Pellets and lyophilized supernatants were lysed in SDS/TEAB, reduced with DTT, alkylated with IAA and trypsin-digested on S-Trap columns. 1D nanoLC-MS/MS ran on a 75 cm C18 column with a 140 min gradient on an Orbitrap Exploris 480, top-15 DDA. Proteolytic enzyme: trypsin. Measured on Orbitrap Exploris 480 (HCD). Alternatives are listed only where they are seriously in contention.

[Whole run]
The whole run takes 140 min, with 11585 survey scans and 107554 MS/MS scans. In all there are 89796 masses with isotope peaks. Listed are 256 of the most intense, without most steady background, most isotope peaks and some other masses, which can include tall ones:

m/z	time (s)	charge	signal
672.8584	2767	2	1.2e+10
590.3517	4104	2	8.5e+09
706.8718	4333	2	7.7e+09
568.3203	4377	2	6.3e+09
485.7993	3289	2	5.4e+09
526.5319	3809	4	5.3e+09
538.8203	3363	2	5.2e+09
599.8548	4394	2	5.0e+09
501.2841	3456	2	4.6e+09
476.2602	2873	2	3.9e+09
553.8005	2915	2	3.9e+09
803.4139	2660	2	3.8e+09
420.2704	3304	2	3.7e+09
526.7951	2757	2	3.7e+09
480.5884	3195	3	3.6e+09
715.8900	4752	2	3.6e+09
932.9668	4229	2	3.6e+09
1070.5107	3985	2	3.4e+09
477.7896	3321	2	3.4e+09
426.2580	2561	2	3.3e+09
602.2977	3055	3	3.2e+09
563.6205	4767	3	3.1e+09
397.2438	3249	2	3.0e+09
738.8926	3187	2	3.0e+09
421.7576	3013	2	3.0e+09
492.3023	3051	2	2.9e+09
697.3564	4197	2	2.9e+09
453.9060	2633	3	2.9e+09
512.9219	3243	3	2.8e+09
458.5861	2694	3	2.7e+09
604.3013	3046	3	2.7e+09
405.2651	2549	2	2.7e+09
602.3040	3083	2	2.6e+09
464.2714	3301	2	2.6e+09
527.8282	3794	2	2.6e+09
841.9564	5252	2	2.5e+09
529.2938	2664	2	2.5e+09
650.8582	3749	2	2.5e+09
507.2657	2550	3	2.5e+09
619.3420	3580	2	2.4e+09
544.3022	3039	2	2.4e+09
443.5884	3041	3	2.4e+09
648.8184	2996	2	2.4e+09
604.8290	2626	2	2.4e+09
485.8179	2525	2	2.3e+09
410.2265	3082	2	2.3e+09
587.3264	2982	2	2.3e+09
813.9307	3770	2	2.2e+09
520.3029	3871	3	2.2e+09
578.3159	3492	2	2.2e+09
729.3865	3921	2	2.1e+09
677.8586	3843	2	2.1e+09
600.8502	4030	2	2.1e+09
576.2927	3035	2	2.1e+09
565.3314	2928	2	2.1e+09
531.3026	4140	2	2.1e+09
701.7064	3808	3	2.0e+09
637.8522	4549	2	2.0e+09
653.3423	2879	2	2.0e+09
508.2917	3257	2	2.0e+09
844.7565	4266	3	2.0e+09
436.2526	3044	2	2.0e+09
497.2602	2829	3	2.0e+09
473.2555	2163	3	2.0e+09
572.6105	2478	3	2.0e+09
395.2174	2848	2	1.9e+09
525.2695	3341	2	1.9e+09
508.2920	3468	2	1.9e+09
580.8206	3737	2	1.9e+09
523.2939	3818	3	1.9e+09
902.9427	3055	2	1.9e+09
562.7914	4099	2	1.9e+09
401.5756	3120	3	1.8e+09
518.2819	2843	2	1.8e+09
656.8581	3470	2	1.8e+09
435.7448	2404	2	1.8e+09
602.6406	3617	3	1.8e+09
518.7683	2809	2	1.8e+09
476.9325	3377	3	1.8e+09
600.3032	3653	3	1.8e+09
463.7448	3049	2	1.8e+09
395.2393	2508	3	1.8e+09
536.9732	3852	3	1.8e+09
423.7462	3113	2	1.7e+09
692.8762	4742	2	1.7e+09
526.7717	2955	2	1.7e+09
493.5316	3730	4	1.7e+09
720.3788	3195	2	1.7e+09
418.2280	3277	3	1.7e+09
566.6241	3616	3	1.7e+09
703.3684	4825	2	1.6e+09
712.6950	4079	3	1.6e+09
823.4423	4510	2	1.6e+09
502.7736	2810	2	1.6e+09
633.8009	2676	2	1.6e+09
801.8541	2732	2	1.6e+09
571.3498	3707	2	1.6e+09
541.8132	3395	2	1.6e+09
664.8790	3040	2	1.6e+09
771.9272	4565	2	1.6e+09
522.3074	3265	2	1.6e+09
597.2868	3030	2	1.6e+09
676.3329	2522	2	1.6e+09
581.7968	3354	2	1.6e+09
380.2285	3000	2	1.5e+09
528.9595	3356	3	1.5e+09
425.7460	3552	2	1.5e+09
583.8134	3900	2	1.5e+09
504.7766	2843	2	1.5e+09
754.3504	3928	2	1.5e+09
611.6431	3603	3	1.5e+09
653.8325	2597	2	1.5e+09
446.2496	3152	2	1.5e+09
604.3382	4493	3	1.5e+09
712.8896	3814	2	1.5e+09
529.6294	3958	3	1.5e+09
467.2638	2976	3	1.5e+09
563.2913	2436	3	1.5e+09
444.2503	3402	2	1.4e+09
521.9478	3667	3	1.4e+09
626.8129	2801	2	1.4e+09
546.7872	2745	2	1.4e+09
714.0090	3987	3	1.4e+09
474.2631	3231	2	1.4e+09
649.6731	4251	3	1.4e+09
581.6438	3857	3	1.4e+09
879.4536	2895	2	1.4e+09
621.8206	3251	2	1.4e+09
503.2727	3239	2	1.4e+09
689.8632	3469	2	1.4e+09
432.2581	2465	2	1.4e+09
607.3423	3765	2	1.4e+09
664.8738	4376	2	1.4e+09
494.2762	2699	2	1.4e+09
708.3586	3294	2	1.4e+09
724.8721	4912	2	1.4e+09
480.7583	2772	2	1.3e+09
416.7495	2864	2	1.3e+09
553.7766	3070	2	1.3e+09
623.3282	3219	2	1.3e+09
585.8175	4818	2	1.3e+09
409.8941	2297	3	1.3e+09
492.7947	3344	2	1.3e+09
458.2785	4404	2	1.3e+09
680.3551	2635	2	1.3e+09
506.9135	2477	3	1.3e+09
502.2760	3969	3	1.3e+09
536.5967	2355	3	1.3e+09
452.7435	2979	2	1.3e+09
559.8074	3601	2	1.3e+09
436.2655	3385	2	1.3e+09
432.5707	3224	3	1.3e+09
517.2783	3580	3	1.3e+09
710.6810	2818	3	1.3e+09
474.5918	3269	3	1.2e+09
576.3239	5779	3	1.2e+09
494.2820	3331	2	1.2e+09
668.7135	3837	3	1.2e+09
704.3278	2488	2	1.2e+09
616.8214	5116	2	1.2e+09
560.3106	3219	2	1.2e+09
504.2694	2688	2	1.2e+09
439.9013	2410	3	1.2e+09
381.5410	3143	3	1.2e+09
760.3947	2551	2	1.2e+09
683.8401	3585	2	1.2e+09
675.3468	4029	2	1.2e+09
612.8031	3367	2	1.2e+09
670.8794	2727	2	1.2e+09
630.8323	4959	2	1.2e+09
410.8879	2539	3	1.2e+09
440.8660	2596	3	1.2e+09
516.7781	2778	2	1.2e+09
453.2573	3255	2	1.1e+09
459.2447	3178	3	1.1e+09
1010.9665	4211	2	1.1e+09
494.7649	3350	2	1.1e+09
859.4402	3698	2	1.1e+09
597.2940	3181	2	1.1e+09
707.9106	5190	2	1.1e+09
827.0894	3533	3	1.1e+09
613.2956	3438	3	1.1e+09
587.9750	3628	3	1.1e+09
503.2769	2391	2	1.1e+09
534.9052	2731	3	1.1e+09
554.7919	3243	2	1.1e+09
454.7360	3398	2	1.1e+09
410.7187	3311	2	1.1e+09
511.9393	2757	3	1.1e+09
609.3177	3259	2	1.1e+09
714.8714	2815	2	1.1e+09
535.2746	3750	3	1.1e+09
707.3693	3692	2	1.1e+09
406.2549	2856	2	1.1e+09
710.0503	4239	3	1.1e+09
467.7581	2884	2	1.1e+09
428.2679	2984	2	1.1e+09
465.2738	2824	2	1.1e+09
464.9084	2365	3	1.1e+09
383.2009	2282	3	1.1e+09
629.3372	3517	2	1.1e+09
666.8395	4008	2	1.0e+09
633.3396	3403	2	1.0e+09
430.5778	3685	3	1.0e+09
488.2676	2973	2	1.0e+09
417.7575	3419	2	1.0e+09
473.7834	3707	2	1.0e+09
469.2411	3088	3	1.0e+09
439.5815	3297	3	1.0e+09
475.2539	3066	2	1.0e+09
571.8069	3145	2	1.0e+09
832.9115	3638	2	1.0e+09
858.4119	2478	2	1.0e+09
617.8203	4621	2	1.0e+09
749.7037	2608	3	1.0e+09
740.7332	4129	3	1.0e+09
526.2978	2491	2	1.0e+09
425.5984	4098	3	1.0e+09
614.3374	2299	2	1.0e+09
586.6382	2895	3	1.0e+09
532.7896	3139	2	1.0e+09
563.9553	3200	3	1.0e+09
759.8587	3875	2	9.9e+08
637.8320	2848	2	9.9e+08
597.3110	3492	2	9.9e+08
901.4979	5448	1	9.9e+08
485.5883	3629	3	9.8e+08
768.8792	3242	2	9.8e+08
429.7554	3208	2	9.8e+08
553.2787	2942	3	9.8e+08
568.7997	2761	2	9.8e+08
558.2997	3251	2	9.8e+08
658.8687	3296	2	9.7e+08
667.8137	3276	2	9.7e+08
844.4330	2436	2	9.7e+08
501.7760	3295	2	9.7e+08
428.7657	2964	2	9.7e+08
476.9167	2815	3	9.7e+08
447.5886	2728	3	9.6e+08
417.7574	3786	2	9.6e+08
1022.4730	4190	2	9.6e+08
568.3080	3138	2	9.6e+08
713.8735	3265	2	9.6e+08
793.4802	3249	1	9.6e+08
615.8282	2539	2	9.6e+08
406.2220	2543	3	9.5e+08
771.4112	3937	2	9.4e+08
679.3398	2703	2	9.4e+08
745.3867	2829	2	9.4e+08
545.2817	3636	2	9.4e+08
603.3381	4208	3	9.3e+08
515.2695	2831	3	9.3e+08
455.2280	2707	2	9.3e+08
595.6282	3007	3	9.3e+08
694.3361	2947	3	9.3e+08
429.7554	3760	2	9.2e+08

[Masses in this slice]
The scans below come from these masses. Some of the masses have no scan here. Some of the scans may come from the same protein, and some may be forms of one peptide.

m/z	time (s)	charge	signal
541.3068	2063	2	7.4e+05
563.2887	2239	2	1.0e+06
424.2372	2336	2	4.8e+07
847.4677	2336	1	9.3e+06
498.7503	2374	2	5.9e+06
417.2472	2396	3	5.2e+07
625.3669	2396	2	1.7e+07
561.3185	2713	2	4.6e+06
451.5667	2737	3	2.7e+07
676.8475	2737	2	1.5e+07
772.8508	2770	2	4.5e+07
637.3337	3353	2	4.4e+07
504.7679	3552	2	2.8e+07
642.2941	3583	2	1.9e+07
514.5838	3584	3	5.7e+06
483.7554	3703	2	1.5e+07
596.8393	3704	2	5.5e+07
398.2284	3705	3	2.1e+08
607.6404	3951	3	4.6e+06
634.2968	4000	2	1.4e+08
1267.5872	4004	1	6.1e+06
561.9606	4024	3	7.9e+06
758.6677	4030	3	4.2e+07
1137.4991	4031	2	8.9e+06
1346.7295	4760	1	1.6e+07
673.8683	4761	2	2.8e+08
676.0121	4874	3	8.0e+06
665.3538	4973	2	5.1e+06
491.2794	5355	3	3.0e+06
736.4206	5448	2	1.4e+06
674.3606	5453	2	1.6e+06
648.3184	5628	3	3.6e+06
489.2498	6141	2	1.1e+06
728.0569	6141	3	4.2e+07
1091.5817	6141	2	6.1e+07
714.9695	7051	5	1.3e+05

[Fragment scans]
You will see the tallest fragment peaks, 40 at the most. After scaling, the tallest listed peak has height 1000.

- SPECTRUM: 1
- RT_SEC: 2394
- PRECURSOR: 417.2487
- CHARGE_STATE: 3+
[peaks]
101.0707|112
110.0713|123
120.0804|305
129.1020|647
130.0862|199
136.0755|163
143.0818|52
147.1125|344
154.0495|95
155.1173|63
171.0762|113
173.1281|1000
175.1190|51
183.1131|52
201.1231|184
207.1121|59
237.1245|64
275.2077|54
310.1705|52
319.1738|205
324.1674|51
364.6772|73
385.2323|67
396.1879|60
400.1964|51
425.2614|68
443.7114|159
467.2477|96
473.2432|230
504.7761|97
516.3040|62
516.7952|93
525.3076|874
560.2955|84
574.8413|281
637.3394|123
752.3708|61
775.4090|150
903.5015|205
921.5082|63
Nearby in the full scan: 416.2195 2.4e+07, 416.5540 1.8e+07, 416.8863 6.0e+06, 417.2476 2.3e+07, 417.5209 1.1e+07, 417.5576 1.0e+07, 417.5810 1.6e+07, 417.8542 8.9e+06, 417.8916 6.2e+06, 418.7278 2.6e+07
Peak identities:
147.1125: y1
275.2077: y2
525.3076: y8++
574.8413: y9++
201.1231: b2
129.1020: y1-H2O
130.0862: y1-NH3
516.3040: y8-H2O++
516.7952: y8-NH3++
183.1131: b2-H2O
173.1281: a2
136.0755: Y immonium
Leading candidate: TVNLREVYKK (highly likely, 90%)

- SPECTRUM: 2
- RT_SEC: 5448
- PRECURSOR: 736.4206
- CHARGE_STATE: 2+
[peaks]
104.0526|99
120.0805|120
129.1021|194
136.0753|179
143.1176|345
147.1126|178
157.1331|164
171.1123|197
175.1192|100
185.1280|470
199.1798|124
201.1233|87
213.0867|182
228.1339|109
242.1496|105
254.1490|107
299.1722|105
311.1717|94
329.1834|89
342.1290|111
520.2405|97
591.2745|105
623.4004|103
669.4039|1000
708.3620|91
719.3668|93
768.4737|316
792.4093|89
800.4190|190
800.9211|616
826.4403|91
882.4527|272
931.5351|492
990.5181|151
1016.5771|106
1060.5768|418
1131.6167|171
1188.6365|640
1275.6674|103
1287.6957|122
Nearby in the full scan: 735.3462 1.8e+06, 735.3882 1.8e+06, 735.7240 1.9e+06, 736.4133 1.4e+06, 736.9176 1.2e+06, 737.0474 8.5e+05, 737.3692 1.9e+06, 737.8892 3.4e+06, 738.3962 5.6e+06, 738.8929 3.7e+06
Peak identities:
175.1192: y1
669.4039: y6
768.4737: y7
931.5351: y8
1060.5768: y9
1131.6167: y10
1188.6365: y11
1287.6957: y12
185.1280: b2
157.1331: a2
228.1339: internal-NL
299.1722: internal-AVGA
311.1717: internal-VPN
136.0753: Y immonium
Leading candidate: IAVGAEYVPNLLGR (almost certain, 99%)
Probable co-eluting peptide: GIASLYPDINGLSALKEEASR, charge 3, m/z 735.39; its peaks: b2 171.1123, b3 242.1496, b4 329.1834, y5 591.2745, y6 719.3668, y9 990.5181

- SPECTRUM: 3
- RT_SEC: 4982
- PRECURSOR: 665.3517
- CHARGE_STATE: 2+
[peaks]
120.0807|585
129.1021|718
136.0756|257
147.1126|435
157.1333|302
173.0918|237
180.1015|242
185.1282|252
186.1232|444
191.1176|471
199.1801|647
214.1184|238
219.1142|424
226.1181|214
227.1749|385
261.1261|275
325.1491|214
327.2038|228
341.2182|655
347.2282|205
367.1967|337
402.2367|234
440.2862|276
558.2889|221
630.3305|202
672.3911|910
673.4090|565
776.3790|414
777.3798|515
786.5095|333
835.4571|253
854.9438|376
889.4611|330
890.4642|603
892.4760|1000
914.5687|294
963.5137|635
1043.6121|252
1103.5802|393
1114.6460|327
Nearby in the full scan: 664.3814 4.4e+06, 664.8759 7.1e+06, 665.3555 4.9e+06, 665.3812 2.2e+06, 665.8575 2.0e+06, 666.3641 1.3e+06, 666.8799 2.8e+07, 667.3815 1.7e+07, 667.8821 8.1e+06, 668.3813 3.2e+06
Peak identities:
147.1126: y1
347.2282: y3
672.3911: y6
835.4571: y7
892.4760: y8
963.5137: y9
367.1967: b4
129.1021: y1-H2O
226.1181: a3
341.2182: internal-GVLA
136.0756: Y immonium
Leading candidate: N[-17.0265]GVLAGYPLDSLK (more likely than not, 70%); another sequence or form (less likely, 30%)

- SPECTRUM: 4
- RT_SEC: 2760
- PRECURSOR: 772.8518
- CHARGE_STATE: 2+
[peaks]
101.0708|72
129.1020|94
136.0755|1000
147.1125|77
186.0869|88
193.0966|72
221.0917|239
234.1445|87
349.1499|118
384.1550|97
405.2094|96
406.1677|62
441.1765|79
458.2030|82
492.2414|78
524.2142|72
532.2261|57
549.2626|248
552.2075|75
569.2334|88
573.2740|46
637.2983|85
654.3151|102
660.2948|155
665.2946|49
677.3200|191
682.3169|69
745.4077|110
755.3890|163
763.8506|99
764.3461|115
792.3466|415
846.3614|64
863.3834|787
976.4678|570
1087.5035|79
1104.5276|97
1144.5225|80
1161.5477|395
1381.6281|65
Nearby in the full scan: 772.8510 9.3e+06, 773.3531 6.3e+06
Peak identities:
147.1125: y1
234.1445: y2
405.2094: y4
492.2414: y5
549.2626: y6
677.3200: y7
792.3466: y8
863.3834: y9
976.4678: y10
1104.5276: y11
1161.5477: y12
1381.6281: y14
221.0917: b2
384.1550: b3
441.1765: b4
569.2334: b5
682.3169: b6
129.1020: y1-H2O
660.2948: y7-NH3
846.3614: y9-NH3
1087.5035: y11-NH3
1144.5225: y12-NH3
552.2075: b5-NH3
665.2946: b6-NH3
193.0966: a2
763.8506: p-H2O++
186.0869: internal-GQ
349.1499: internal-YGQ
101.0708: Q immonium
136.0755: Y immonium
764.3461: p-H2O++ 13C
Leading candidate: YGYGQLADQGSGNSK (almost certain, 99%)

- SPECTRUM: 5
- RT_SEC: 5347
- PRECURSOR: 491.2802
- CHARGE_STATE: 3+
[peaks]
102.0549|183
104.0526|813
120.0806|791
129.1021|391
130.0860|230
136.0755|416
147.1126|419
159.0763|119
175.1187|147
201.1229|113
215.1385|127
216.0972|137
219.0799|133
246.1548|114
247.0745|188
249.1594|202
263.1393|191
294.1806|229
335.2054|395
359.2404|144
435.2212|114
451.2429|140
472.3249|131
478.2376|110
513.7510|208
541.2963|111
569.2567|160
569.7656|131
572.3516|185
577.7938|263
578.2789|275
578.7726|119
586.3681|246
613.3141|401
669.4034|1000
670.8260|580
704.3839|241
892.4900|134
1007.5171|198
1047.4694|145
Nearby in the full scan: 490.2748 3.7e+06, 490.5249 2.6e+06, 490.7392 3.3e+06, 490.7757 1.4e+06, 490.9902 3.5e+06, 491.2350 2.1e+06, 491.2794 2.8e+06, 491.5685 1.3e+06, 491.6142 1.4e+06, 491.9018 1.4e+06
Peak identities:
175.1187: y1
572.3516: y5
669.4034: y6
335.2054: y6++
541.2963: b6
102.0549: E immonium
136.0755: Y immonium
Leading candidate: IAVGAEYVPNLLGR (highly likely, 90%)

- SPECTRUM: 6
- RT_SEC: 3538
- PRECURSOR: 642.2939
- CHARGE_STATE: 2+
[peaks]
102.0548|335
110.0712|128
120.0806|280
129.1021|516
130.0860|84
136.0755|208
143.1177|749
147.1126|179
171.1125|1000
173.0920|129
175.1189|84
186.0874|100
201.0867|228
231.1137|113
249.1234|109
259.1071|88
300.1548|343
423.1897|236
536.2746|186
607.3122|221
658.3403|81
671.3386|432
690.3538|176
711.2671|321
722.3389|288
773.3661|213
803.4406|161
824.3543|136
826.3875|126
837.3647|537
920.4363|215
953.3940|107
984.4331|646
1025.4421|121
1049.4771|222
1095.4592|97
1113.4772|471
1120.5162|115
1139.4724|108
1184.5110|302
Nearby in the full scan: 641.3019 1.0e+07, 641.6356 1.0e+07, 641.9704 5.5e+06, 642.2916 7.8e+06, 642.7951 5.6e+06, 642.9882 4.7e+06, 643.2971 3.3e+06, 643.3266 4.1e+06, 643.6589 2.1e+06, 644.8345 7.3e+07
Peak identities:
147.1126: y1
423.1897: y3
536.2746: y4
607.3122: y5
722.3389: y6
837.3647: y7
984.4331: y8
1113.4772: y9
1184.5110: y10
171.1125: b2
300.1548: b3
129.1021: y1-H2O
130.0860: y1-NH3
658.3403: y6-CH4SO
773.3661: y7-CH4SO
920.4363: y8-CH4SO
1049.4771: y9-CH4SO
1095.4592: y9-H2O
1120.5162: y10-CH4SO
143.1177: a2
173.0920: internal-AE-CO
201.0867: internal-AE
102.0548: E immonium
120.0806: F immonium
Leading candidate: VAEFDDALM[+15.9949]EK (almost certain, 99%)
Probable co-eluting peptide: TEHGGNDLEANIPTYYK, charge 3, m/z 641.30; its peaks: y5 671.3386, b7 711.2671, b8 824.3543, b9 953.3940

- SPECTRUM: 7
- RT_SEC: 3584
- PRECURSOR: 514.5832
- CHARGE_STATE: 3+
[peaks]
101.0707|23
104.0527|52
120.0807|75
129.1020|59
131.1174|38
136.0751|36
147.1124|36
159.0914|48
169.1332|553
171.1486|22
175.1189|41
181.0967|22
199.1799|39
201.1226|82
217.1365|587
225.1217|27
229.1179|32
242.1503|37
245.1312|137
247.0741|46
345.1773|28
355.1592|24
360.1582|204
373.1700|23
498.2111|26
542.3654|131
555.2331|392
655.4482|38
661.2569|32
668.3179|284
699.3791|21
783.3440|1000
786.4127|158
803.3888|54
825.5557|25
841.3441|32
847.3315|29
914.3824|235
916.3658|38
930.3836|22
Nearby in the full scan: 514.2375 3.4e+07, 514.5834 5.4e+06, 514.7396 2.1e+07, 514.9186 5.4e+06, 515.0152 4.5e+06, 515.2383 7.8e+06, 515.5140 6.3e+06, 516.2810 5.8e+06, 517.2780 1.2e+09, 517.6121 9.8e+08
Peak identities:
147.1124: y1
229.1179: b2
129.1020: y1-H2O
201.1226: a2
101.0707: Q immonium
120.0807: F immonium
136.0751: Y immonium
Leading candidate: LDFGAQYTHQFSK (about even, 60%); another sequence or form (about even, 40%)
Probable co-eluting peptide: LMDIGC[+57.0215]YR, charge 2, m/z 514.24; its peaks: y1 175.1189, b2 245.1312, b3 360.1582, y3 498.2111, y4 555.2331, y5 668.3179, y6 783.3440, y7 914.3824

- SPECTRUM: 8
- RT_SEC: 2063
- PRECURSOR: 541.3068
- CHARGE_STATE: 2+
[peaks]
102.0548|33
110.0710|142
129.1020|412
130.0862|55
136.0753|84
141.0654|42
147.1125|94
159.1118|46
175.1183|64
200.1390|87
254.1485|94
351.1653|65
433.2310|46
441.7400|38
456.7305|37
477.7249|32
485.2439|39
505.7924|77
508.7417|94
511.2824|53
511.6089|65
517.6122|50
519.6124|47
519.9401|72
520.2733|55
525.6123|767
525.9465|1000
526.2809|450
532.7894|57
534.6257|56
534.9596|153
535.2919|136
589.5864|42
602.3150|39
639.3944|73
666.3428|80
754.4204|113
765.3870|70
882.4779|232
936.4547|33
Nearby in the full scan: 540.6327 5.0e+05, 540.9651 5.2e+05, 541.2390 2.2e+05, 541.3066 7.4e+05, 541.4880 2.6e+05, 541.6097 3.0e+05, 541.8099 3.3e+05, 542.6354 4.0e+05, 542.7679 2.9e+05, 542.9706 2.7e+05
Peak identities:
175.1183: y1
639.3944: y5
754.4204: y6
882.4779: y7
441.7400: y7++
505.7924: y8++
200.1390: b2
433.2310: y7-NH3++
532.7894: p-NH3++
110.0710: H immonium
Leading candidate: AKQDLHLTR (almost certain, 99%)

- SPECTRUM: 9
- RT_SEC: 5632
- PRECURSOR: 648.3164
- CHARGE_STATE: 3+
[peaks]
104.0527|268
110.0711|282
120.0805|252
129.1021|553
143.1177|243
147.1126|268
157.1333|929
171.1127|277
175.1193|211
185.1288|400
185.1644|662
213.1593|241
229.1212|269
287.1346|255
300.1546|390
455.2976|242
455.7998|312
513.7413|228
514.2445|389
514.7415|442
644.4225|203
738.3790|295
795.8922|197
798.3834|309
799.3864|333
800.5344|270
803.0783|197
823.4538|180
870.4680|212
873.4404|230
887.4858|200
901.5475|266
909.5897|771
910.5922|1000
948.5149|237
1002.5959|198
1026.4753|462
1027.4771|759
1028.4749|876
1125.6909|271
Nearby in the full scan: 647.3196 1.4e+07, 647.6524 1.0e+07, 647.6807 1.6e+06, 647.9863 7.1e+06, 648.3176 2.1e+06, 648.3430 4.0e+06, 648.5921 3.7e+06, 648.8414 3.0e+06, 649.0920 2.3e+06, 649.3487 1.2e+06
Peak identities:
147.1126: y1
798.3834: y7
1026.4753: y9
513.7413: y9++
287.1346: b3
129.1021: y1-H2O
104.0527: M immonium
120.0805: F immonium
514.2445: y9++ 13C
514.7415: y9++ 13C2
799.3864: y7 13C
1027.4771: y9 13C
1028.4749: y9 13C2
Leading candidate: NATVQ[+0.9840]MAVVPMLC[+57.0215]GSSFK isolated at M+2 (about even, 40%); NATVQMAVVPMLC[+57.0215]GSSFK isolated at M+3 (less likely, 15%); another sequence or form (about even, 45%)

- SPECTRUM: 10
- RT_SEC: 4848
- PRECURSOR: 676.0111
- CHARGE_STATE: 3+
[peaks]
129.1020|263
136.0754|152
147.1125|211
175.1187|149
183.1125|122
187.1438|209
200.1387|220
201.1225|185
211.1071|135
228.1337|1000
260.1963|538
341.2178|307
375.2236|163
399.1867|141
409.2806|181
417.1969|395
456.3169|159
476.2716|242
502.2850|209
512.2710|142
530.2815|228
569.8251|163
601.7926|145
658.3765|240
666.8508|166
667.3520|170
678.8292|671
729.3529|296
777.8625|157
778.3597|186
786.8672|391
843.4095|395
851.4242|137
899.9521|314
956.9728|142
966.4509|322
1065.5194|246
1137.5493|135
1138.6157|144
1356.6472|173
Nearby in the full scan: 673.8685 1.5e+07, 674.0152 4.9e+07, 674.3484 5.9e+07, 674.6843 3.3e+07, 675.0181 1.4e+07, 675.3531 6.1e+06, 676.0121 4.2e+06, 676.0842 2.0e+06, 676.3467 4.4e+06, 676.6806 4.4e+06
Peak identities:
175.1187: y1
851.4242: y7
966.4509: y8
1065.5194: y9
601.7926: y10++
1356.6472: y12
678.8292: y12++
729.3529: y13++
786.8672: y14++
843.4095: y15++
899.9521: y16++
956.9728: y17++
228.1337: b2
341.2178: b3
777.8625: y14-H2O++
778.3597: y14-NH3++
211.1071: b2-NH3
200.1387: a2
Leading candidate: INLIDTPGHVDFTAEVER (almost certain, 99%)

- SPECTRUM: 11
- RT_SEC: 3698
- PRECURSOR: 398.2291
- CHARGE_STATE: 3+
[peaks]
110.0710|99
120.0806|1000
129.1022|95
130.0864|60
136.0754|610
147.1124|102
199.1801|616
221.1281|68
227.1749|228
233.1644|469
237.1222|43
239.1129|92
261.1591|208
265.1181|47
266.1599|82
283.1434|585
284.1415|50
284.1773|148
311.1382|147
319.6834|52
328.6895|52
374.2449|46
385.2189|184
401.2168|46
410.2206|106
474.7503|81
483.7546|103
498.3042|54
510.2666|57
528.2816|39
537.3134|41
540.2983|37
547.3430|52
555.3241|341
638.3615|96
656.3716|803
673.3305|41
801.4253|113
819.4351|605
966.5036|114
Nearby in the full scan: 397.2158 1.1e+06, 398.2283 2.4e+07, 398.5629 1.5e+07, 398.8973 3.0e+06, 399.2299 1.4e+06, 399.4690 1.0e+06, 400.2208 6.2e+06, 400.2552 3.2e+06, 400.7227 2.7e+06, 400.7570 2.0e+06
Peak identities:
147.1124: y1
385.2189: y3
498.3042: y4
555.3241: y5
656.3716: y6
328.6895: y6++
819.4351: y7
410.2206: y7++
966.5036: y8
483.7546: y8++
540.2983: y9++
227.1749: b2
374.2449: b3
129.1022: y1-H2O
130.0864: y1-NH3
266.1599: y2-H2O
319.6834: y6-H2O++
801.4253: y7-H2O
401.2168: y7-H2O++
474.7503: y8-H2O++
199.1801: a2
233.1644: internal-LF-CO
237.1222: internal-YT-CO
239.1129: internal-TH
261.1591: internal-LF
265.1181: internal-YT
283.1434: internal-FY-CO
311.1382: internal-FY
110.0710: H immonium
120.0806: F immonium
136.0754: Y immonium
Leading candidate: ILFYTGLTHK (almost certain, 99%)

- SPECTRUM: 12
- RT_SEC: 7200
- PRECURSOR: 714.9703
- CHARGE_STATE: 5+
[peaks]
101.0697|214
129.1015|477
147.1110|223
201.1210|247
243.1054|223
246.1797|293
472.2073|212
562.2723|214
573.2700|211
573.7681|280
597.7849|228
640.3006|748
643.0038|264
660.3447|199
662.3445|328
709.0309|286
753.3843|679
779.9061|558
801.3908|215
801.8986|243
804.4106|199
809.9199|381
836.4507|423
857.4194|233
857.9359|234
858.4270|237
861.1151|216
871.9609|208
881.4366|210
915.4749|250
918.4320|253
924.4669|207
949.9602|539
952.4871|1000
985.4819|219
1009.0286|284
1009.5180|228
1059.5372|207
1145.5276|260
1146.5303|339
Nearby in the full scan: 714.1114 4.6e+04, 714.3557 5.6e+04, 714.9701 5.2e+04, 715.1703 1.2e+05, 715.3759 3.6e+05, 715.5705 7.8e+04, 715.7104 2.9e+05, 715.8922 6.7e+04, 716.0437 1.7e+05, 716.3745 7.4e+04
Peak identities: no ion series assigned
Leading candidate: unassigned

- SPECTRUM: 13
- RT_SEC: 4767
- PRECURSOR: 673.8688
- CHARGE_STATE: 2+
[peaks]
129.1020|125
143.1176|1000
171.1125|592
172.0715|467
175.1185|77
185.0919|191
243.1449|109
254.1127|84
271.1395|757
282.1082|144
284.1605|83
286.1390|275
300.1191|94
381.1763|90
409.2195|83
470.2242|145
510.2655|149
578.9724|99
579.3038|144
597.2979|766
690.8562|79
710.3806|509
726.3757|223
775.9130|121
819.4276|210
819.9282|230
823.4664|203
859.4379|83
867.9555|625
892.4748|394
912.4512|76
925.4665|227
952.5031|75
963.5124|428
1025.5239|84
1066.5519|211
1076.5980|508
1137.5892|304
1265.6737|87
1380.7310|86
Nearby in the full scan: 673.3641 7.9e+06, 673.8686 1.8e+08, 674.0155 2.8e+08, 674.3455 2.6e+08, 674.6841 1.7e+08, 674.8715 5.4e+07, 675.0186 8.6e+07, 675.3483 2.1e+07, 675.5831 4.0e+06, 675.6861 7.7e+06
Peak identities:
892.4748: y8
963.5124: y9
1076.5980: y10
172.0715: b2
271.1395: b3
129.1020: y1-H2O
254.1127: b3-NH3
243.1449: a3
Leading candidate: NGVLAGYPLDSLK (highly likely, 90%)
Probable co-eluting peptide: AVDPSVADKANELISTYAR, charge 3, m/z 674.01; its peaks: b2 171.1125, y1 175.1185, b3 286.1390, y3 409.2195, b5 470.2242, y4 510.2655, y5 597.2979, y6 710.3806, y7 823.4664, y8 952.5031, y9 1066.5519, y10 1137.5892, y11 1265.6737

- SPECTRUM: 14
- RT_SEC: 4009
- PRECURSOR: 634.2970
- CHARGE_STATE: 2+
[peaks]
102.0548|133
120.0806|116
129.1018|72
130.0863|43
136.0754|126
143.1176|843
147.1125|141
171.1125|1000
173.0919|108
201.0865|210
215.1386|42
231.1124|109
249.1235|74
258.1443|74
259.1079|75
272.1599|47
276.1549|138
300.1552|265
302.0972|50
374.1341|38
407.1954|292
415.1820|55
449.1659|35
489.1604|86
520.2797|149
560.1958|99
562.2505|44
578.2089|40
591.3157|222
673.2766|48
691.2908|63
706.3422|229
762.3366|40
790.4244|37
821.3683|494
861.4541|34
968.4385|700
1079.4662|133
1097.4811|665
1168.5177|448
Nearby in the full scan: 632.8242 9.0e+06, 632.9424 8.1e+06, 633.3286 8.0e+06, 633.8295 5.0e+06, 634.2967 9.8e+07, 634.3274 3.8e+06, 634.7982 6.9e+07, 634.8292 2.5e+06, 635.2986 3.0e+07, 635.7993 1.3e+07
Relative to scan 6, this peptide measures about 15.99 Da lighter. The peaks in common include scan 6's b2, b3 and y1. Shifted by that mass: that scan's y3 to 407.1954, y4 to 520.2797, y5 to 591.3157, y6 to 706.3422, y7 to 821.3683.
Peak identities:
147.1125: y1
276.1549: y2
407.1954: y3
520.2797: y4
591.3157: y5
706.3422: y6
821.3683: y7
968.4385: y8
1097.4811: y9
1168.5177: y10
171.1125: b2
300.1552: b3
562.2505: b5
129.1018: y1-H2O
130.0863: y1-NH3
258.1443: y2-H2O
1079.4662: y9-H2O
143.1176: a2
272.1599: a3
173.0919: internal-AE-CO
201.0865: internal-AE
302.0972: internal-DDA
415.1820: internal-DDAL
449.1659: internal-FDDA
102.0548: E immonium
120.0806: F immonium
Leading candidate: VAEFDDALMEK (almost certain, 99%)

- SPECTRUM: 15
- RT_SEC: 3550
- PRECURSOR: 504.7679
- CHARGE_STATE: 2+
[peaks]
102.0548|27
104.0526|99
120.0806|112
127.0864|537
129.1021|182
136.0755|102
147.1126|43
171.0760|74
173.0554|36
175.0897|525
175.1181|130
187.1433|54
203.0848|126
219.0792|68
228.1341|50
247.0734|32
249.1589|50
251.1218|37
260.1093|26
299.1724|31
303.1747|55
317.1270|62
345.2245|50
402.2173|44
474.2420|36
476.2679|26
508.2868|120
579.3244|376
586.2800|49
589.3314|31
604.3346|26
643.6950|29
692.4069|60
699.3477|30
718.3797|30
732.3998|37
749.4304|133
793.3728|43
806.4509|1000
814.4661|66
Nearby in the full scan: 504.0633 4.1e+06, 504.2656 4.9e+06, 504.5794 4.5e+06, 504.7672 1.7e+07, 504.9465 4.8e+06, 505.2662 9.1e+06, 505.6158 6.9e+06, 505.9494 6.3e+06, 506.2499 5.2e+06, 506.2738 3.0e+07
Peak identities:
175.1181: y1
345.2245: y3
508.2868: y4
579.3244: y5
692.4069: y6
749.4304: y7
806.4509: y8
203.0848: b2
260.1093: b3
317.1270: b4
732.3998: y7-NH3
175.0897: a2
228.1341: internal-GGI
299.1724: internal-GGIA
104.0526: M immonium
136.0755: Y immonium
Leading candidate: AMGGIAYGLR (almost certain, 99%)

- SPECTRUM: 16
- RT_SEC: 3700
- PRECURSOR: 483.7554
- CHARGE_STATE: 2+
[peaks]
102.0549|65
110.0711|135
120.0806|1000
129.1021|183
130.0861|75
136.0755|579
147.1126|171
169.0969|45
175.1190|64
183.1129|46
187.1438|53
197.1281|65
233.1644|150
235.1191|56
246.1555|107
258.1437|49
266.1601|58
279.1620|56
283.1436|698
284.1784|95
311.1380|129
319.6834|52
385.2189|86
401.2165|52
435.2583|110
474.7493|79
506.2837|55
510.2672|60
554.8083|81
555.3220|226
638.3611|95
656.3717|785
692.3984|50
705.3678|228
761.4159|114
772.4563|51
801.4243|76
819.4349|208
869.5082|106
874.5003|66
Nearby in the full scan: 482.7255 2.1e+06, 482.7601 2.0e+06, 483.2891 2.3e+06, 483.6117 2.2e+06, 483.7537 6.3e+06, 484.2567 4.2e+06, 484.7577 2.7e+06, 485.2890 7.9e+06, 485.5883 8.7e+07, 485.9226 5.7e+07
Against scan 11, the neutral mass is about 226.17 Da lighter. Recurring here: scan 11's y1, y3, y5, y6 and y7.
Peak identities:
147.1126: y1
385.2189: y3
555.3220: y5
656.3717: y6
819.4349: y7
311.1380: b2
129.1021: y1-H2O
130.0861: y1-NH3
266.1601: y2-H2O
638.3611: y6-H2O
319.6834: y6-H2O++
801.4243: y7-H2O
401.2165: y7-H2O++
283.1436: a2
474.7493: p-H2O++
110.0711: H immonium
120.0806: F immonium
136.0755: Y immonium
Leading candidate: FYTGLTHK (almost certain, 99%)

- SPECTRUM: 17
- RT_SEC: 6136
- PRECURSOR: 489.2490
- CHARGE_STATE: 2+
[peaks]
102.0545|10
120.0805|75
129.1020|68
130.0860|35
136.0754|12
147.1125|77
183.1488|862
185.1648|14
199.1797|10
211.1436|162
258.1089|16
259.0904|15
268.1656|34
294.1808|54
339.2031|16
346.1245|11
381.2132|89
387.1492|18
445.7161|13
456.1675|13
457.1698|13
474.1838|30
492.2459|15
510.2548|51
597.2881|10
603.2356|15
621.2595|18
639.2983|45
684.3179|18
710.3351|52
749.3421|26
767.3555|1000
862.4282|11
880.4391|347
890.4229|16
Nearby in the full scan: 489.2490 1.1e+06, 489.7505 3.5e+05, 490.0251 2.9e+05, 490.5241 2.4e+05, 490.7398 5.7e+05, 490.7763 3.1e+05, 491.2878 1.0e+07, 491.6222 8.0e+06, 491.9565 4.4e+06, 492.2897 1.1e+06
Peak identities:
147.1125: y1
294.1808: y2
381.2132: y3
510.2548: y4
639.2983: y5
710.3351: y6
767.3555: y7
880.4391: y8
211.1436: b2
268.1656: b3
339.2031: b4
597.2881: b6
684.3179: b7
129.1020: y1-H2O
130.0860: y1-NH3
492.2459: y4-H2O
749.3421: y7-H2O
862.4282: y8-H2O
183.1488: a2
258.1089: internal-GAE
259.0904: internal-EE
346.1245: internal-EES
387.1492: internal-GAEE
102.0545: E immonium
120.0805: F immonium
Leading candidate: PIGAEESFK (almost certain, 99%)

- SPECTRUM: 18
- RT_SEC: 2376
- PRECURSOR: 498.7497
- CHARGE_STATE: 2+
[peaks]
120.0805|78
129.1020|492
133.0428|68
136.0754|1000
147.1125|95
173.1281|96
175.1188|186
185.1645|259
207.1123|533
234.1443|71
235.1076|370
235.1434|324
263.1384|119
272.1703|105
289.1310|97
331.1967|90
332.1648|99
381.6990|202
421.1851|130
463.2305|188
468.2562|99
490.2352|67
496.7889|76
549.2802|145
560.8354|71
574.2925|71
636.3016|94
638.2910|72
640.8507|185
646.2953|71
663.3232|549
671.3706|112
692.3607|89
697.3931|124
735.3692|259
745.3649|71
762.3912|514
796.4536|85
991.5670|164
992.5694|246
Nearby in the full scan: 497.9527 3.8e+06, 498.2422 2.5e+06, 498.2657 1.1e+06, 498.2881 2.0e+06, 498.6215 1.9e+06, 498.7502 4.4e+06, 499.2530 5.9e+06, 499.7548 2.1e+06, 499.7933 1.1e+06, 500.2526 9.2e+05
Peak identities:
175.1188: y1
421.1851: y3
549.2802: y4
663.3232: y5
332.1648: y5++
762.3912: y6
381.6990: y6++
463.2305: y7++
235.1076: b2
646.2953: y5-NH3
745.3649: y6-NH3
207.1123: a2
490.2352: p-NH3++
235.1434: internal-YV-CO
263.1384: internal-YV
136.0754: Y immonium
Leading candidate: AYVNKMDR (almost certain, 99%)

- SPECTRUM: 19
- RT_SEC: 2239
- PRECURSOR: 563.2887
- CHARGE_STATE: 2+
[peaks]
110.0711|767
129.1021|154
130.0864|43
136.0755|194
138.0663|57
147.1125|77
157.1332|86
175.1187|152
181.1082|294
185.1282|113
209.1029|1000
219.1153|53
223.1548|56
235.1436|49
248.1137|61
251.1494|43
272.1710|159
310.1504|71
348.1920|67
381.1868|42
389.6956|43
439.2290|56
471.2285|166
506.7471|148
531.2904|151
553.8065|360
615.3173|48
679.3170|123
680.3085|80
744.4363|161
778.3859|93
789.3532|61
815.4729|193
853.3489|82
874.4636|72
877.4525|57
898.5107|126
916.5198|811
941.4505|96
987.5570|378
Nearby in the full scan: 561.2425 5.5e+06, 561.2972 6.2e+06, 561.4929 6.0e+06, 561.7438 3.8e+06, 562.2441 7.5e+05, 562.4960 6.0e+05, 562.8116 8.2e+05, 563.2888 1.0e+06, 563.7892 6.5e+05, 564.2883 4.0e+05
Peak identities:
175.1187: y1
679.3170: y5
778.3859: y6
389.6956: y6++
941.4505: y7
471.2285: y7++
506.7471: y8++
185.1282: b2
348.1920: b3
615.3173: y5-CH4SO
381.1868: y6-NH3++
877.4525: y7-CH4SO
439.2290: y7-CH4SO++
157.1332: a2
531.2904: p-CH4SO++
136.0755: Y immonium
Leading candidate: IAYVNKM[+15.9949]DR (almost certain, 99%)
Probable co-eluting peptide: HATAGTVAIGAR, charge 2, m/z 562.81; its peaks: b2 209.1029, b3 310.1504, y8 744.4363, y9 815.4729, y10 916.5198, y11 987.5570

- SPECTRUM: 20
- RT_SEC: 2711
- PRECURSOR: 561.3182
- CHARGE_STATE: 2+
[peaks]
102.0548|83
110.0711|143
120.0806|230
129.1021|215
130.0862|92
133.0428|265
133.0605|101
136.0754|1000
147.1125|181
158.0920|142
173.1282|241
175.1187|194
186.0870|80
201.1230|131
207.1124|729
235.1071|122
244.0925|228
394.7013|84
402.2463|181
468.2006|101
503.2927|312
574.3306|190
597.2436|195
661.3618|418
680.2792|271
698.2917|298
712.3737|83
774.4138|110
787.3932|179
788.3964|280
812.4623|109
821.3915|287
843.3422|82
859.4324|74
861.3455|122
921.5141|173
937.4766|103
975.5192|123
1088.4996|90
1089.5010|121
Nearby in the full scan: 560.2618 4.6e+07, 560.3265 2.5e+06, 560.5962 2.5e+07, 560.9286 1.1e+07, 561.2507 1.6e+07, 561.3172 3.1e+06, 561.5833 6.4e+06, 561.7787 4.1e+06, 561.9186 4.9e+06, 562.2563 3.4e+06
Peak identities:
147.1125: y1
921.5141: y7
201.1230: b2
812.4623: b7
975.5192: b8
129.1021: y1-H2O
130.0862: y1-NH3
173.1282: a2
102.0548: E immonium
136.0754: Y immonium
Leading candidate: TVNLREVYK (highly likely, 90%)

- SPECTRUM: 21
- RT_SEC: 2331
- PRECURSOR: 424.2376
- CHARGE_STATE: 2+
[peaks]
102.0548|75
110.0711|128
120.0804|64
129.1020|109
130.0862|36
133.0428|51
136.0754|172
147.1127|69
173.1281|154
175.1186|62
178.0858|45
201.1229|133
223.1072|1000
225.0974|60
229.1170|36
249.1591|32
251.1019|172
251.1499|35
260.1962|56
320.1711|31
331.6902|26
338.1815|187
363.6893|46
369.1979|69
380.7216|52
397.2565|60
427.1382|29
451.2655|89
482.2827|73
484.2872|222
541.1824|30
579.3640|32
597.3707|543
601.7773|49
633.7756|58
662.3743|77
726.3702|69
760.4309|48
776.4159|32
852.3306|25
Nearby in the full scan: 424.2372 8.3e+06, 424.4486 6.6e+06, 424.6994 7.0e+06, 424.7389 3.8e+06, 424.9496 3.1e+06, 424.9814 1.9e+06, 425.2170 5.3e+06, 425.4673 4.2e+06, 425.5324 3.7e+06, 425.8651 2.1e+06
Peak identities:
147.1127: y1
260.1962: y2
397.2565: y3
484.2872: y4
597.3707: y5
760.4309: y6
380.7216: y6++
251.1019: b2
129.1020: y1-H2O
130.0862: y1-NH3
579.3640: y5-H2O
223.1072: a2
173.1281: internal-LS-CO
201.1229: internal-LS
225.0974: internal-SH
251.1499: internal-HI
320.1711: internal-LSH-H2O
338.1815: internal-LSH
451.2655: internal-LSHI
110.0711: H immonium
136.0754: Y immonium
Leading candidate: SYLSHIK (almost certain, 99%)

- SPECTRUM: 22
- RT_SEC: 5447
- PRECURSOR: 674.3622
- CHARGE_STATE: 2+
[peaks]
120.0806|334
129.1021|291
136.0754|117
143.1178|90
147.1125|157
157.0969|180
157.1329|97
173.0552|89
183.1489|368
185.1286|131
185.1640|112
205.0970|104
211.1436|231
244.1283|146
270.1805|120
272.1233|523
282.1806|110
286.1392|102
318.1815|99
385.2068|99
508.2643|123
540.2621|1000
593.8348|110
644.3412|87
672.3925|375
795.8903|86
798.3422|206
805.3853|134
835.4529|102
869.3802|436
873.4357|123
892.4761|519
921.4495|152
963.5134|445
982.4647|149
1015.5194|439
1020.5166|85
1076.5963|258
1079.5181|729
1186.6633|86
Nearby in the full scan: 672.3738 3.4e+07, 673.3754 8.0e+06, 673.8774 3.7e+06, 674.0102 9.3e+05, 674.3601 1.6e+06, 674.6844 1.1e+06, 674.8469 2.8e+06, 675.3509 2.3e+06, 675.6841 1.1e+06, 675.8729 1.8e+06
Compared with scan 13, this peptide measures about 0.99 Da heavier. The peaks in common include scan 13's y8, y9 and y10. Shifted by that mass: scan 13's b2 to 173.0552, b3 to 272.1233.
Peak identities:
147.1125: y1
672.3925: y6
835.4529: y7
892.4761: y8
963.5134: y9
1076.5963: y10
173.0552: b2
272.1233: b3
385.2068: b4
129.1021: y1-H2O
244.1283: a3
270.1805: internal-GVL
136.0754: Y immonium
Leading candidate: N[+0.9840]GVLAGYPLDSLK (almost certain, 98%)

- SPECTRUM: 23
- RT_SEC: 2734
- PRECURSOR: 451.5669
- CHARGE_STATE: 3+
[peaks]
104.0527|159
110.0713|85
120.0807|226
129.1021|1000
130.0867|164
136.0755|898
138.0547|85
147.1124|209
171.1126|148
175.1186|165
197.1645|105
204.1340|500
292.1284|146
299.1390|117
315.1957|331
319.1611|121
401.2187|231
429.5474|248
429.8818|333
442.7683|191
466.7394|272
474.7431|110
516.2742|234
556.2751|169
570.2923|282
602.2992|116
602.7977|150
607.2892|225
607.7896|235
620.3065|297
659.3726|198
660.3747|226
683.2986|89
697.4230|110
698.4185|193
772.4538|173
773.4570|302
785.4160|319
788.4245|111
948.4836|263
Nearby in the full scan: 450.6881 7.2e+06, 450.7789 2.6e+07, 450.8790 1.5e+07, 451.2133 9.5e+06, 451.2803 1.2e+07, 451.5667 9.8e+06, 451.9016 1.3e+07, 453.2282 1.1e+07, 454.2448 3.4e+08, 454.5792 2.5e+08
Peak identities:
147.1124: y1
570.2923: y4
785.4160: y6
948.4836: y7
474.7431: y7++
556.2751: y8++
620.3065: y10++
171.1126: b2
129.1021: y1-H2O
130.0867: y1-NH3
292.1284: internal-GAY
136.0755: Y immonium
Leading candidate: LGAYYSKPYYK (almost certain, 99%)
Probable co-eluting peptide: KLNLLDGK, charge 2, m/z 450.78; its peaks: y2 204.1340, y3 319.1611, y6 659.3726, b6 697.4230, y7 772.4538

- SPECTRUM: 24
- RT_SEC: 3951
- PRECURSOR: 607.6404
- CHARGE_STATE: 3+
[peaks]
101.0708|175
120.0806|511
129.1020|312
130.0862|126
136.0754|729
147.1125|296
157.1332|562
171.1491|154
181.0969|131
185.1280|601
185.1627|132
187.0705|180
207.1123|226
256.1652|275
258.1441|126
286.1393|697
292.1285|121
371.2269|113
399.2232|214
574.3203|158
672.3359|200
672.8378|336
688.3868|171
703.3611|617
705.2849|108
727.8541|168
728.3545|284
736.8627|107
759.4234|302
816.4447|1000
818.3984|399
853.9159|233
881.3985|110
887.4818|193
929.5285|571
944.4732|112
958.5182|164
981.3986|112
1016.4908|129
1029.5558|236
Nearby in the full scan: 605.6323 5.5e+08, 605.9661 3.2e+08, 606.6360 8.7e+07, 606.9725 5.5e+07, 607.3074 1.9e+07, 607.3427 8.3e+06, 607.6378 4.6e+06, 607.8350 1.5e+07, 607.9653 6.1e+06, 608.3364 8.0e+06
Peak identities: no ion series assigned
Leading candidate: not identified
Seems to contain ions of: LAAAQAAIEDLK, charge 2, m/z 607.34; its peaks: y1 147.1125, b2 185.1280, b3 256.1652, y6 688.3868, y7 759.4234, y8 887.4818, y9 958.5182, y10 1029.5558

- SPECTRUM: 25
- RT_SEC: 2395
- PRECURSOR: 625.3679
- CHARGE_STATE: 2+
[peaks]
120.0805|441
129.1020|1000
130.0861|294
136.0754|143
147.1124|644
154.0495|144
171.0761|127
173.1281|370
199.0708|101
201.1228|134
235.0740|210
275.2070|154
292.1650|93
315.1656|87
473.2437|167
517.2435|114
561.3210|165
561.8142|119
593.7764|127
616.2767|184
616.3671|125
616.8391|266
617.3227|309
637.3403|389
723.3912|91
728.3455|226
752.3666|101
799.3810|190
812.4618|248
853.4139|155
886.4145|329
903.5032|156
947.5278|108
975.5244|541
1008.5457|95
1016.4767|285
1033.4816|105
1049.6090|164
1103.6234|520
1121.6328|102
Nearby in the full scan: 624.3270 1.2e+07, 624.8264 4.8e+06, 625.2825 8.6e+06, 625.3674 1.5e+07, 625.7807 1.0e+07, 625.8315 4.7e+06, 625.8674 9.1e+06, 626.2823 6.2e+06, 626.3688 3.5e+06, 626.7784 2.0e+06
The same neutral mass as scan 1, in a different charge state and at about the same time. The peaks in common include scan 1's b2, y1 and y2.
Peak identities:
147.1124: y1
275.2070: y2
1049.6090: y8
201.1228: b2
315.1656: b3
812.4618: b7
975.5244: b8
1103.6234: b9
129.1020: y1-H2O
130.0861: y1-NH3
173.1281: a2
947.5278: a8
136.0754: Y immonium
Leading candidate: TVNLREVYKK (almost certain, 99%)
Probable co-eluting peptide: SM[+15.9949]YTDPDHLR, charge 2, m/z 625.78; its peaks: b2 235.0740, y5 637.3403, y6 752.3666, y7 853.4139, y8 1016.4767

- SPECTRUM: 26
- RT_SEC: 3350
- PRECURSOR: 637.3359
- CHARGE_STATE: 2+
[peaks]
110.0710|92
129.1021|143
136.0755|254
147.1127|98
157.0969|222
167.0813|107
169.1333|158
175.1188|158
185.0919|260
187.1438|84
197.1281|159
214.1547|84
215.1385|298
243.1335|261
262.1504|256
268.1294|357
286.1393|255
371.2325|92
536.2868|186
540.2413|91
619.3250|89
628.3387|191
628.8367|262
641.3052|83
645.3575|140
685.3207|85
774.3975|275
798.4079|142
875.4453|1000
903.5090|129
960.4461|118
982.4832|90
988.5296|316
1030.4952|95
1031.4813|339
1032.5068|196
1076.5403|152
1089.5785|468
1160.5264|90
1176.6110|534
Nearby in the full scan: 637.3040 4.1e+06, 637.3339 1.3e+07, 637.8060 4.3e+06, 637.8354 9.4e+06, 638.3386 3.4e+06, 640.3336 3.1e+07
Peak identities:
175.1188: y1
645.3575: y5
774.3975: y6
875.4453: y7
988.5296: y8
1089.5785: y9
1176.6110: y10
185.0919: b2
286.1393: b3
536.2868: y9-H2O++
167.0813: b2-H2O
268.1294: b3-H2O
157.0969: a2
187.1438: internal-TI-CO
197.1281: internal-TI-H2O
215.1385: internal-TI
Leading candidate: PSTITEEEVLR (almost certain, 99%)

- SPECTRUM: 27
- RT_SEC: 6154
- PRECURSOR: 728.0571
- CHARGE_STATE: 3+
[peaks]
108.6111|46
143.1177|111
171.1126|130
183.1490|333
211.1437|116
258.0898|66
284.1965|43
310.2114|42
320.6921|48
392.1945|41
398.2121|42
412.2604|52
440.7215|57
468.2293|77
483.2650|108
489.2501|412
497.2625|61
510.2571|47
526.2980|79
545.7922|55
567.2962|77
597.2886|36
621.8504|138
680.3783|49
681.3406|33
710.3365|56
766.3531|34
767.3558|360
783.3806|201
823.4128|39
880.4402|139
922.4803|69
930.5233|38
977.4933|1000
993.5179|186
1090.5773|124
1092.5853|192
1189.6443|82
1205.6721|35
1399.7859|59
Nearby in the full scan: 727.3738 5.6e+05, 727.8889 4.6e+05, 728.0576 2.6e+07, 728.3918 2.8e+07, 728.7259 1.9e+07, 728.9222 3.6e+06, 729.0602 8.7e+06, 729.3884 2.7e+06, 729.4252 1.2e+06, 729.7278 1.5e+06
Compared with scan 17, the neutral mass is about 1204.67 Da heavier. The two peak together, so the shorter may have broken off the longer in the ion source. The peaks in common include scan 17's y4, y6 and y7.
Peak identities:
510.2571: y4
710.3365: y6
767.3558: y7
440.7215: y8++
977.4933: y9
489.2501: y9++
1090.5773: y10
545.7922: y10++
1189.6443: y11
1399.7859: y13
171.1126: b2
284.1965: b3
526.2980: b6
783.3806: b8
880.4402: b9
993.5179: b10
1092.5853: b11
1205.6721: b12
766.3531: b8-NH3
143.1177: a2
183.1490: internal-PI-CO
211.1437: internal-PI
258.0898: internal-PC[+57.0215]
310.2114: internal-PIV
468.2293: internal-PC[+57.0215]PI
567.2962: internal-PC[+57.0215]PIV
597.2886: internal-PIGAEE
680.3783: internal-PC[+57.0215]PIVI
Leading candidate: AVLGANPC[+57.0215]PIVIPIGAEESFK (almost certain, 99%)

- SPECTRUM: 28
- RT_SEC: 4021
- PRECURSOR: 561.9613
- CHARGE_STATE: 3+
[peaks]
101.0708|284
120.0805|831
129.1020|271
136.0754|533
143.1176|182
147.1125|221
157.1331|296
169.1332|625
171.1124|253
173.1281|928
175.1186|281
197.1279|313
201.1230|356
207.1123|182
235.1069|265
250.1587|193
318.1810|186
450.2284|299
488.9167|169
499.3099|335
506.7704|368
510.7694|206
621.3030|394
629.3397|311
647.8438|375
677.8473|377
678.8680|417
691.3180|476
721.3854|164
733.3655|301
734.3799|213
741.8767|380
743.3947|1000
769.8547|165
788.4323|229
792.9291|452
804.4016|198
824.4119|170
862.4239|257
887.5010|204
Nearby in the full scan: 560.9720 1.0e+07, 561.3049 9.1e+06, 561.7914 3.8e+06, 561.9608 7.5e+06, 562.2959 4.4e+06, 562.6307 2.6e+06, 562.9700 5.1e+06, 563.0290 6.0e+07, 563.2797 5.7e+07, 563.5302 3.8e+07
Peak identities:
175.1186: y1
499.3099: y4
250.1587: y4++
450.2284: y8++
506.7704: y9++
621.3030: y11++
677.8473: y12++
741.8767: y13++
201.1230: b2
733.3655: y13-NH3++
173.1281: a2
101.0708: Q immonium
Leading candidate: SIQINDLPGMDPARR isolated at M+1 (highly likely, 90%)

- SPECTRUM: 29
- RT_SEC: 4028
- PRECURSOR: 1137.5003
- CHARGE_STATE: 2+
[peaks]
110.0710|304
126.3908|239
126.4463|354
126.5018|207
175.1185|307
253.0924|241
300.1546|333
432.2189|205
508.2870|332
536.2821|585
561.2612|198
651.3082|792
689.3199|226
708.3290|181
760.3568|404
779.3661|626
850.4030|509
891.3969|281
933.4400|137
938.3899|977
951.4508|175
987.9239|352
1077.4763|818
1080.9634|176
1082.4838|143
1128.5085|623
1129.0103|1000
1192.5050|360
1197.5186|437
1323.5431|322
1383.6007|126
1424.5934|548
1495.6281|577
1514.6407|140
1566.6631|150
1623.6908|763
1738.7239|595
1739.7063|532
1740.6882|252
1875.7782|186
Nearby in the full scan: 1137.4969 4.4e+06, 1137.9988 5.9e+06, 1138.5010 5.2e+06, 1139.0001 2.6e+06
Peak identities:
175.1185: y1
432.2189: y3
561.2612: y4
689.3199: y5
760.3568: y6
891.3969: y7
1077.4763: y8
1192.5050: y9
1323.5431: y10
1424.5934: y11
1495.6281: y12
1566.6631: y13
1623.6908: y14
1738.7239: y15
1875.7782: y16
938.3899: y16++
987.9239: y17++
1080.9634: y19++
300.1546: b3
536.2821: b5
651.3082: b6
708.3290: b7
779.3661: b8
850.4030: b9
951.4508: b10
1082.4838: b11
1197.5186: b12
1383.6007: b13
1514.6407: b14
933.4400: b10-H2O
508.2870: a5
253.0924: internal-HD
110.0710: H immonium
Leading candidate: IGEVHDGAATMDWMAQEQER (almost certain, 99%)

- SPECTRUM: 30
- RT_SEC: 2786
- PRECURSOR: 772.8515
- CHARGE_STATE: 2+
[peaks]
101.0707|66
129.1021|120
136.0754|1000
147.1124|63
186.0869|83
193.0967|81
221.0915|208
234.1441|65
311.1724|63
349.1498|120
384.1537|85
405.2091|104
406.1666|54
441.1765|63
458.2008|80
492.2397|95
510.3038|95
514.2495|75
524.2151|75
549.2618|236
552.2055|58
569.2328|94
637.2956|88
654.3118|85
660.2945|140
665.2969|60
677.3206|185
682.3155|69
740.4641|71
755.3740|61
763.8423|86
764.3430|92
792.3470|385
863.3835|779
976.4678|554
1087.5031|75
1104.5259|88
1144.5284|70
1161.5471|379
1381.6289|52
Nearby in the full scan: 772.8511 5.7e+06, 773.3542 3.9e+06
The same precursor as scan 4 and at about the same time. Shared peaks include scan 4's y6, y7, y8, y9, y10, y11, y12 and y14.
Peak identities:
147.1124: y1
234.1441: y2
405.2091: y4
492.2397: y5
549.2618: y6
677.3206: y7
792.3470: y8
863.3835: y9
976.4678: y10
1104.5259: y11
1161.5471: y12
1381.6289: y14
221.0915: b2
384.1537: b3
441.1765: b4
569.2328: b5
682.3155: b6
129.1021: y1-H2O
660.2945: y7-NH3
1087.5031: y11-NH3
1144.5284: y12-NH3
552.2055: b5-NH3
665.2969: b6-NH3
193.0967: a2
763.8423: p-H2O++
764.3430: p-NH3++
186.0869: internal-GQ
349.1498: internal-YGQ
101.0707: Q immonium
136.0754: Y immonium
Leading candidate: YGYGQLADQGSGNSK (almost certain, 99%)

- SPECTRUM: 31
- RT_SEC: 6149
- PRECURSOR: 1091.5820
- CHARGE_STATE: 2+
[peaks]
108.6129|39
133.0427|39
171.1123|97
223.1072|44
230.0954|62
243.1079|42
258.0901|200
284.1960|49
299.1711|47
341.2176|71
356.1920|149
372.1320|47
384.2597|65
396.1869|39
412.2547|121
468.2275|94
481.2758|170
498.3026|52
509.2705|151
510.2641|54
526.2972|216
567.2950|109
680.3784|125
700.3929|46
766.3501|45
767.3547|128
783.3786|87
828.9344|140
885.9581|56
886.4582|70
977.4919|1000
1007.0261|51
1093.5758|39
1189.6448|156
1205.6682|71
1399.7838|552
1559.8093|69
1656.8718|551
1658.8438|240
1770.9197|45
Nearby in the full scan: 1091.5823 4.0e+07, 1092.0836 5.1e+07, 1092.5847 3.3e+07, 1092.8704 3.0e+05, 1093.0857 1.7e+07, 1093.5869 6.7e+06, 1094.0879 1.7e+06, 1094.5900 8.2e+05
The same neutral mass as scan 27, at another charge and at about the same time. Shared peaks include that scan's b3, b6, b8, b12, y7, y9, y11 and y13.
Peak identities:
767.3547: y7
977.4919: y9
1189.6448: y11
1399.7838: y13
700.3929: y13++
1559.8093: y14
1656.8718: y15
828.9344: y15++
1770.9197: y16
885.9581: y16++
171.1123: b2
284.1960: b3
341.2176: b4
412.2547: b5
526.2972: b6
783.3786: b8
1205.6682: b12
509.2705: b6-NH3
766.3501: b8-NH3
384.2597: a5
498.3026: a6
230.0954: internal-PC[+57.0215]-CO
243.1079: internal-GAN
258.0901: internal-PC[+57.0215]
356.1920: internal-LGAN
372.1320: internal-NPC[+57.0215]
468.2275: internal-PC[+57.0215]PI
567.2950: internal-PC[+57.0215]PIV
680.3784: internal-PC[+57.0215]PIVI
133.0427: C(cam) immonium
886.4582: y16++ 13C
Leading candidate: AVLGANPC[+57.0215]PIVIPIGAEESFK (almost certain, 99%)

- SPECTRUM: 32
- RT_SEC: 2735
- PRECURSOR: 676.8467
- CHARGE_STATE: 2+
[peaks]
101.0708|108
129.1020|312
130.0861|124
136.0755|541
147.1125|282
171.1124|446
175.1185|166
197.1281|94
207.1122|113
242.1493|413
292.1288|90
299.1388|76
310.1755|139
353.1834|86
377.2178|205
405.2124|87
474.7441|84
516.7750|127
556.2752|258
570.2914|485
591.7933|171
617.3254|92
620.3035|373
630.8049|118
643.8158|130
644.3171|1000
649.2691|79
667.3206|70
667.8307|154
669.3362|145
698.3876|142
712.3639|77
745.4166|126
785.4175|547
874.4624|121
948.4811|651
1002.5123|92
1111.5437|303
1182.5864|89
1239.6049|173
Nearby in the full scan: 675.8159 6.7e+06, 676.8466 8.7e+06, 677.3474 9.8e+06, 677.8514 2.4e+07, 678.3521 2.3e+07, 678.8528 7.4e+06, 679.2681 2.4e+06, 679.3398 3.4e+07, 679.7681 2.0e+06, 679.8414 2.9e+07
The same neutral mass as scan 23, in a different charge state and at about the same time. The peaks in common include scan 23's b2, y1, y4, y6, y7, y7++, y8++ and y10++.
Peak identities:
147.1125: y1
310.1755: y2
570.2914: y4
698.3876: y5
785.4175: y6
948.4811: y7
474.7441: y7++
1111.5437: y8
556.2752: y8++
1182.5864: y9
591.7933: y9++
1239.6049: y10
620.3035: y10++
171.1124: b2
242.1493: b3
405.2124: b4
129.1020: y1-H2O
130.0861: y1-NH3
377.2178: a4
292.1288: internal-GAY
136.0755: Y immonium
Leading candidate: LGAYYSKPYYK (almost certain, 99%)

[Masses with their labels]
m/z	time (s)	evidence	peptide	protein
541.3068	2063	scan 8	AKQDLHLTR	a variant or close relative of fusA
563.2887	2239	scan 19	IAYVNKM[+15.9949]DR	fusA
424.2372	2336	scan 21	SYLSHIK	Outer membrane protein (A0A415A8E5)
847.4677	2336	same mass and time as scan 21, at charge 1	SYLSHIK	Outer membrane protein (A0A415A8E5)
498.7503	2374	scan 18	AYVNKMDR	fusA
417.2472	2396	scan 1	TVNLREVYKK	a variant or close relative of fusA
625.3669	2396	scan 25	TVNLREVYKK	a variant or close relative of fusA
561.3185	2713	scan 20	TVNLREVYK	a variant or close relative of fusA
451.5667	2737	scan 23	LGAYYSKPYYK	Outer membrane protein (A0A415A8E5)
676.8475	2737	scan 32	LGAYYSKPYYK	Outer membrane protein (A0A415A8E5)
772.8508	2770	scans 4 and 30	YGYGQLADQGSGNSK	Outer membrane protein (A0A415A8E5)
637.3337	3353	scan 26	PSTITEEEVLR	fusA
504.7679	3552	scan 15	AMGGIAYGLR	Outer membrane protein (A0A415A8E5)
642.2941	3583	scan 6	VAEFDDALM[+15.9949]EK	fusA
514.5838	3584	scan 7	LDFGAQYTHQFSK (uncertain)	Outer membrane protein (A0A415A8E5), if the peptide is right
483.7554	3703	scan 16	FYTGLTHK	fusA
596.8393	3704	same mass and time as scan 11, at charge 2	ILFYTGLTHK	fusA
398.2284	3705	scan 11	ILFYTGLTHK	fusA
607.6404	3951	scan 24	unassigned	-
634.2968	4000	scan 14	VAEFDDALMEK	fusA
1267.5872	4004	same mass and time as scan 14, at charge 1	VAEFDDALMEK	fusA
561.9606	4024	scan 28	SIQINDLPGMDPARR isolated at M+1	murI
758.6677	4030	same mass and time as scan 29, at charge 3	IGEVHDGAATMDWMAQEQER	a variant or close relative of fusA
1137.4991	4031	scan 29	IGEVHDGAATMDWMAQEQER	a variant or close relative of fusA
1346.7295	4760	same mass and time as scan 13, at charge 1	NGVLAGYPLDSLK	a variant or close relative of fusA
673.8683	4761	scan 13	NGVLAGYPLDSLK	a variant or close relative of fusA
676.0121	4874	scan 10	INLIDTPGHVDFTAEVER	fusA
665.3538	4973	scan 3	N[-17.0265]GVLAGYPLDSLK (uncertain)	a variant or close relative of fusA, if the peptide is right
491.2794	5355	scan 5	IAVGAEYVPNLLGR	Outer membrane protein (A0A415A8E5)
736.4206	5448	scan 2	IAVGAEYVPNLLGR	Outer membrane protein (A0A415A8E5)
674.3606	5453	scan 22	N[+0.9840]GVLAGYPLDSLK	a variant or close relative of fusA
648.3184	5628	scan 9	NATVQ[+0.9840]MAVVPMLC[+57.0215]GSSFK isolated at M+2 (only a guess)	fusA, if the peptide is right
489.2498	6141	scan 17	PIGAEESFK	a variant or close relative of fusA
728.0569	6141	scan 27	AVLGANPC[+57.0215]PIVIPIGAEESFK	a variant or close relative of fusA
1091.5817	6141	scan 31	AVLGANPC[+57.0215]PIVIPIGAEESFK	a variant or close relative of fusA
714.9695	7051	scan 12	unassigned	-

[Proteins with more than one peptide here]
- Scans 1, 6, 8, 10, 11, 13, 14, 16, 17, 18, 19, 20, 22, 25, 26, 27, 29 and 31: 14 peptides of Elongation factor G (fusA, Q8A474, Bacteroides thetaiotaomicron) or of its close relatives. Scans 3 and 9 may belong here too.
- Scans 2, 4, 5, 15, 21, 23, 30 and 32: 5 peptides of Outer membrane protein (DWZ95_20570, A0A415A8E5, Bacteroides intestinalis). These scans cover residues 33-57, 319-339 and 342-352 of its 420 residues. Scan 7 may belong here too.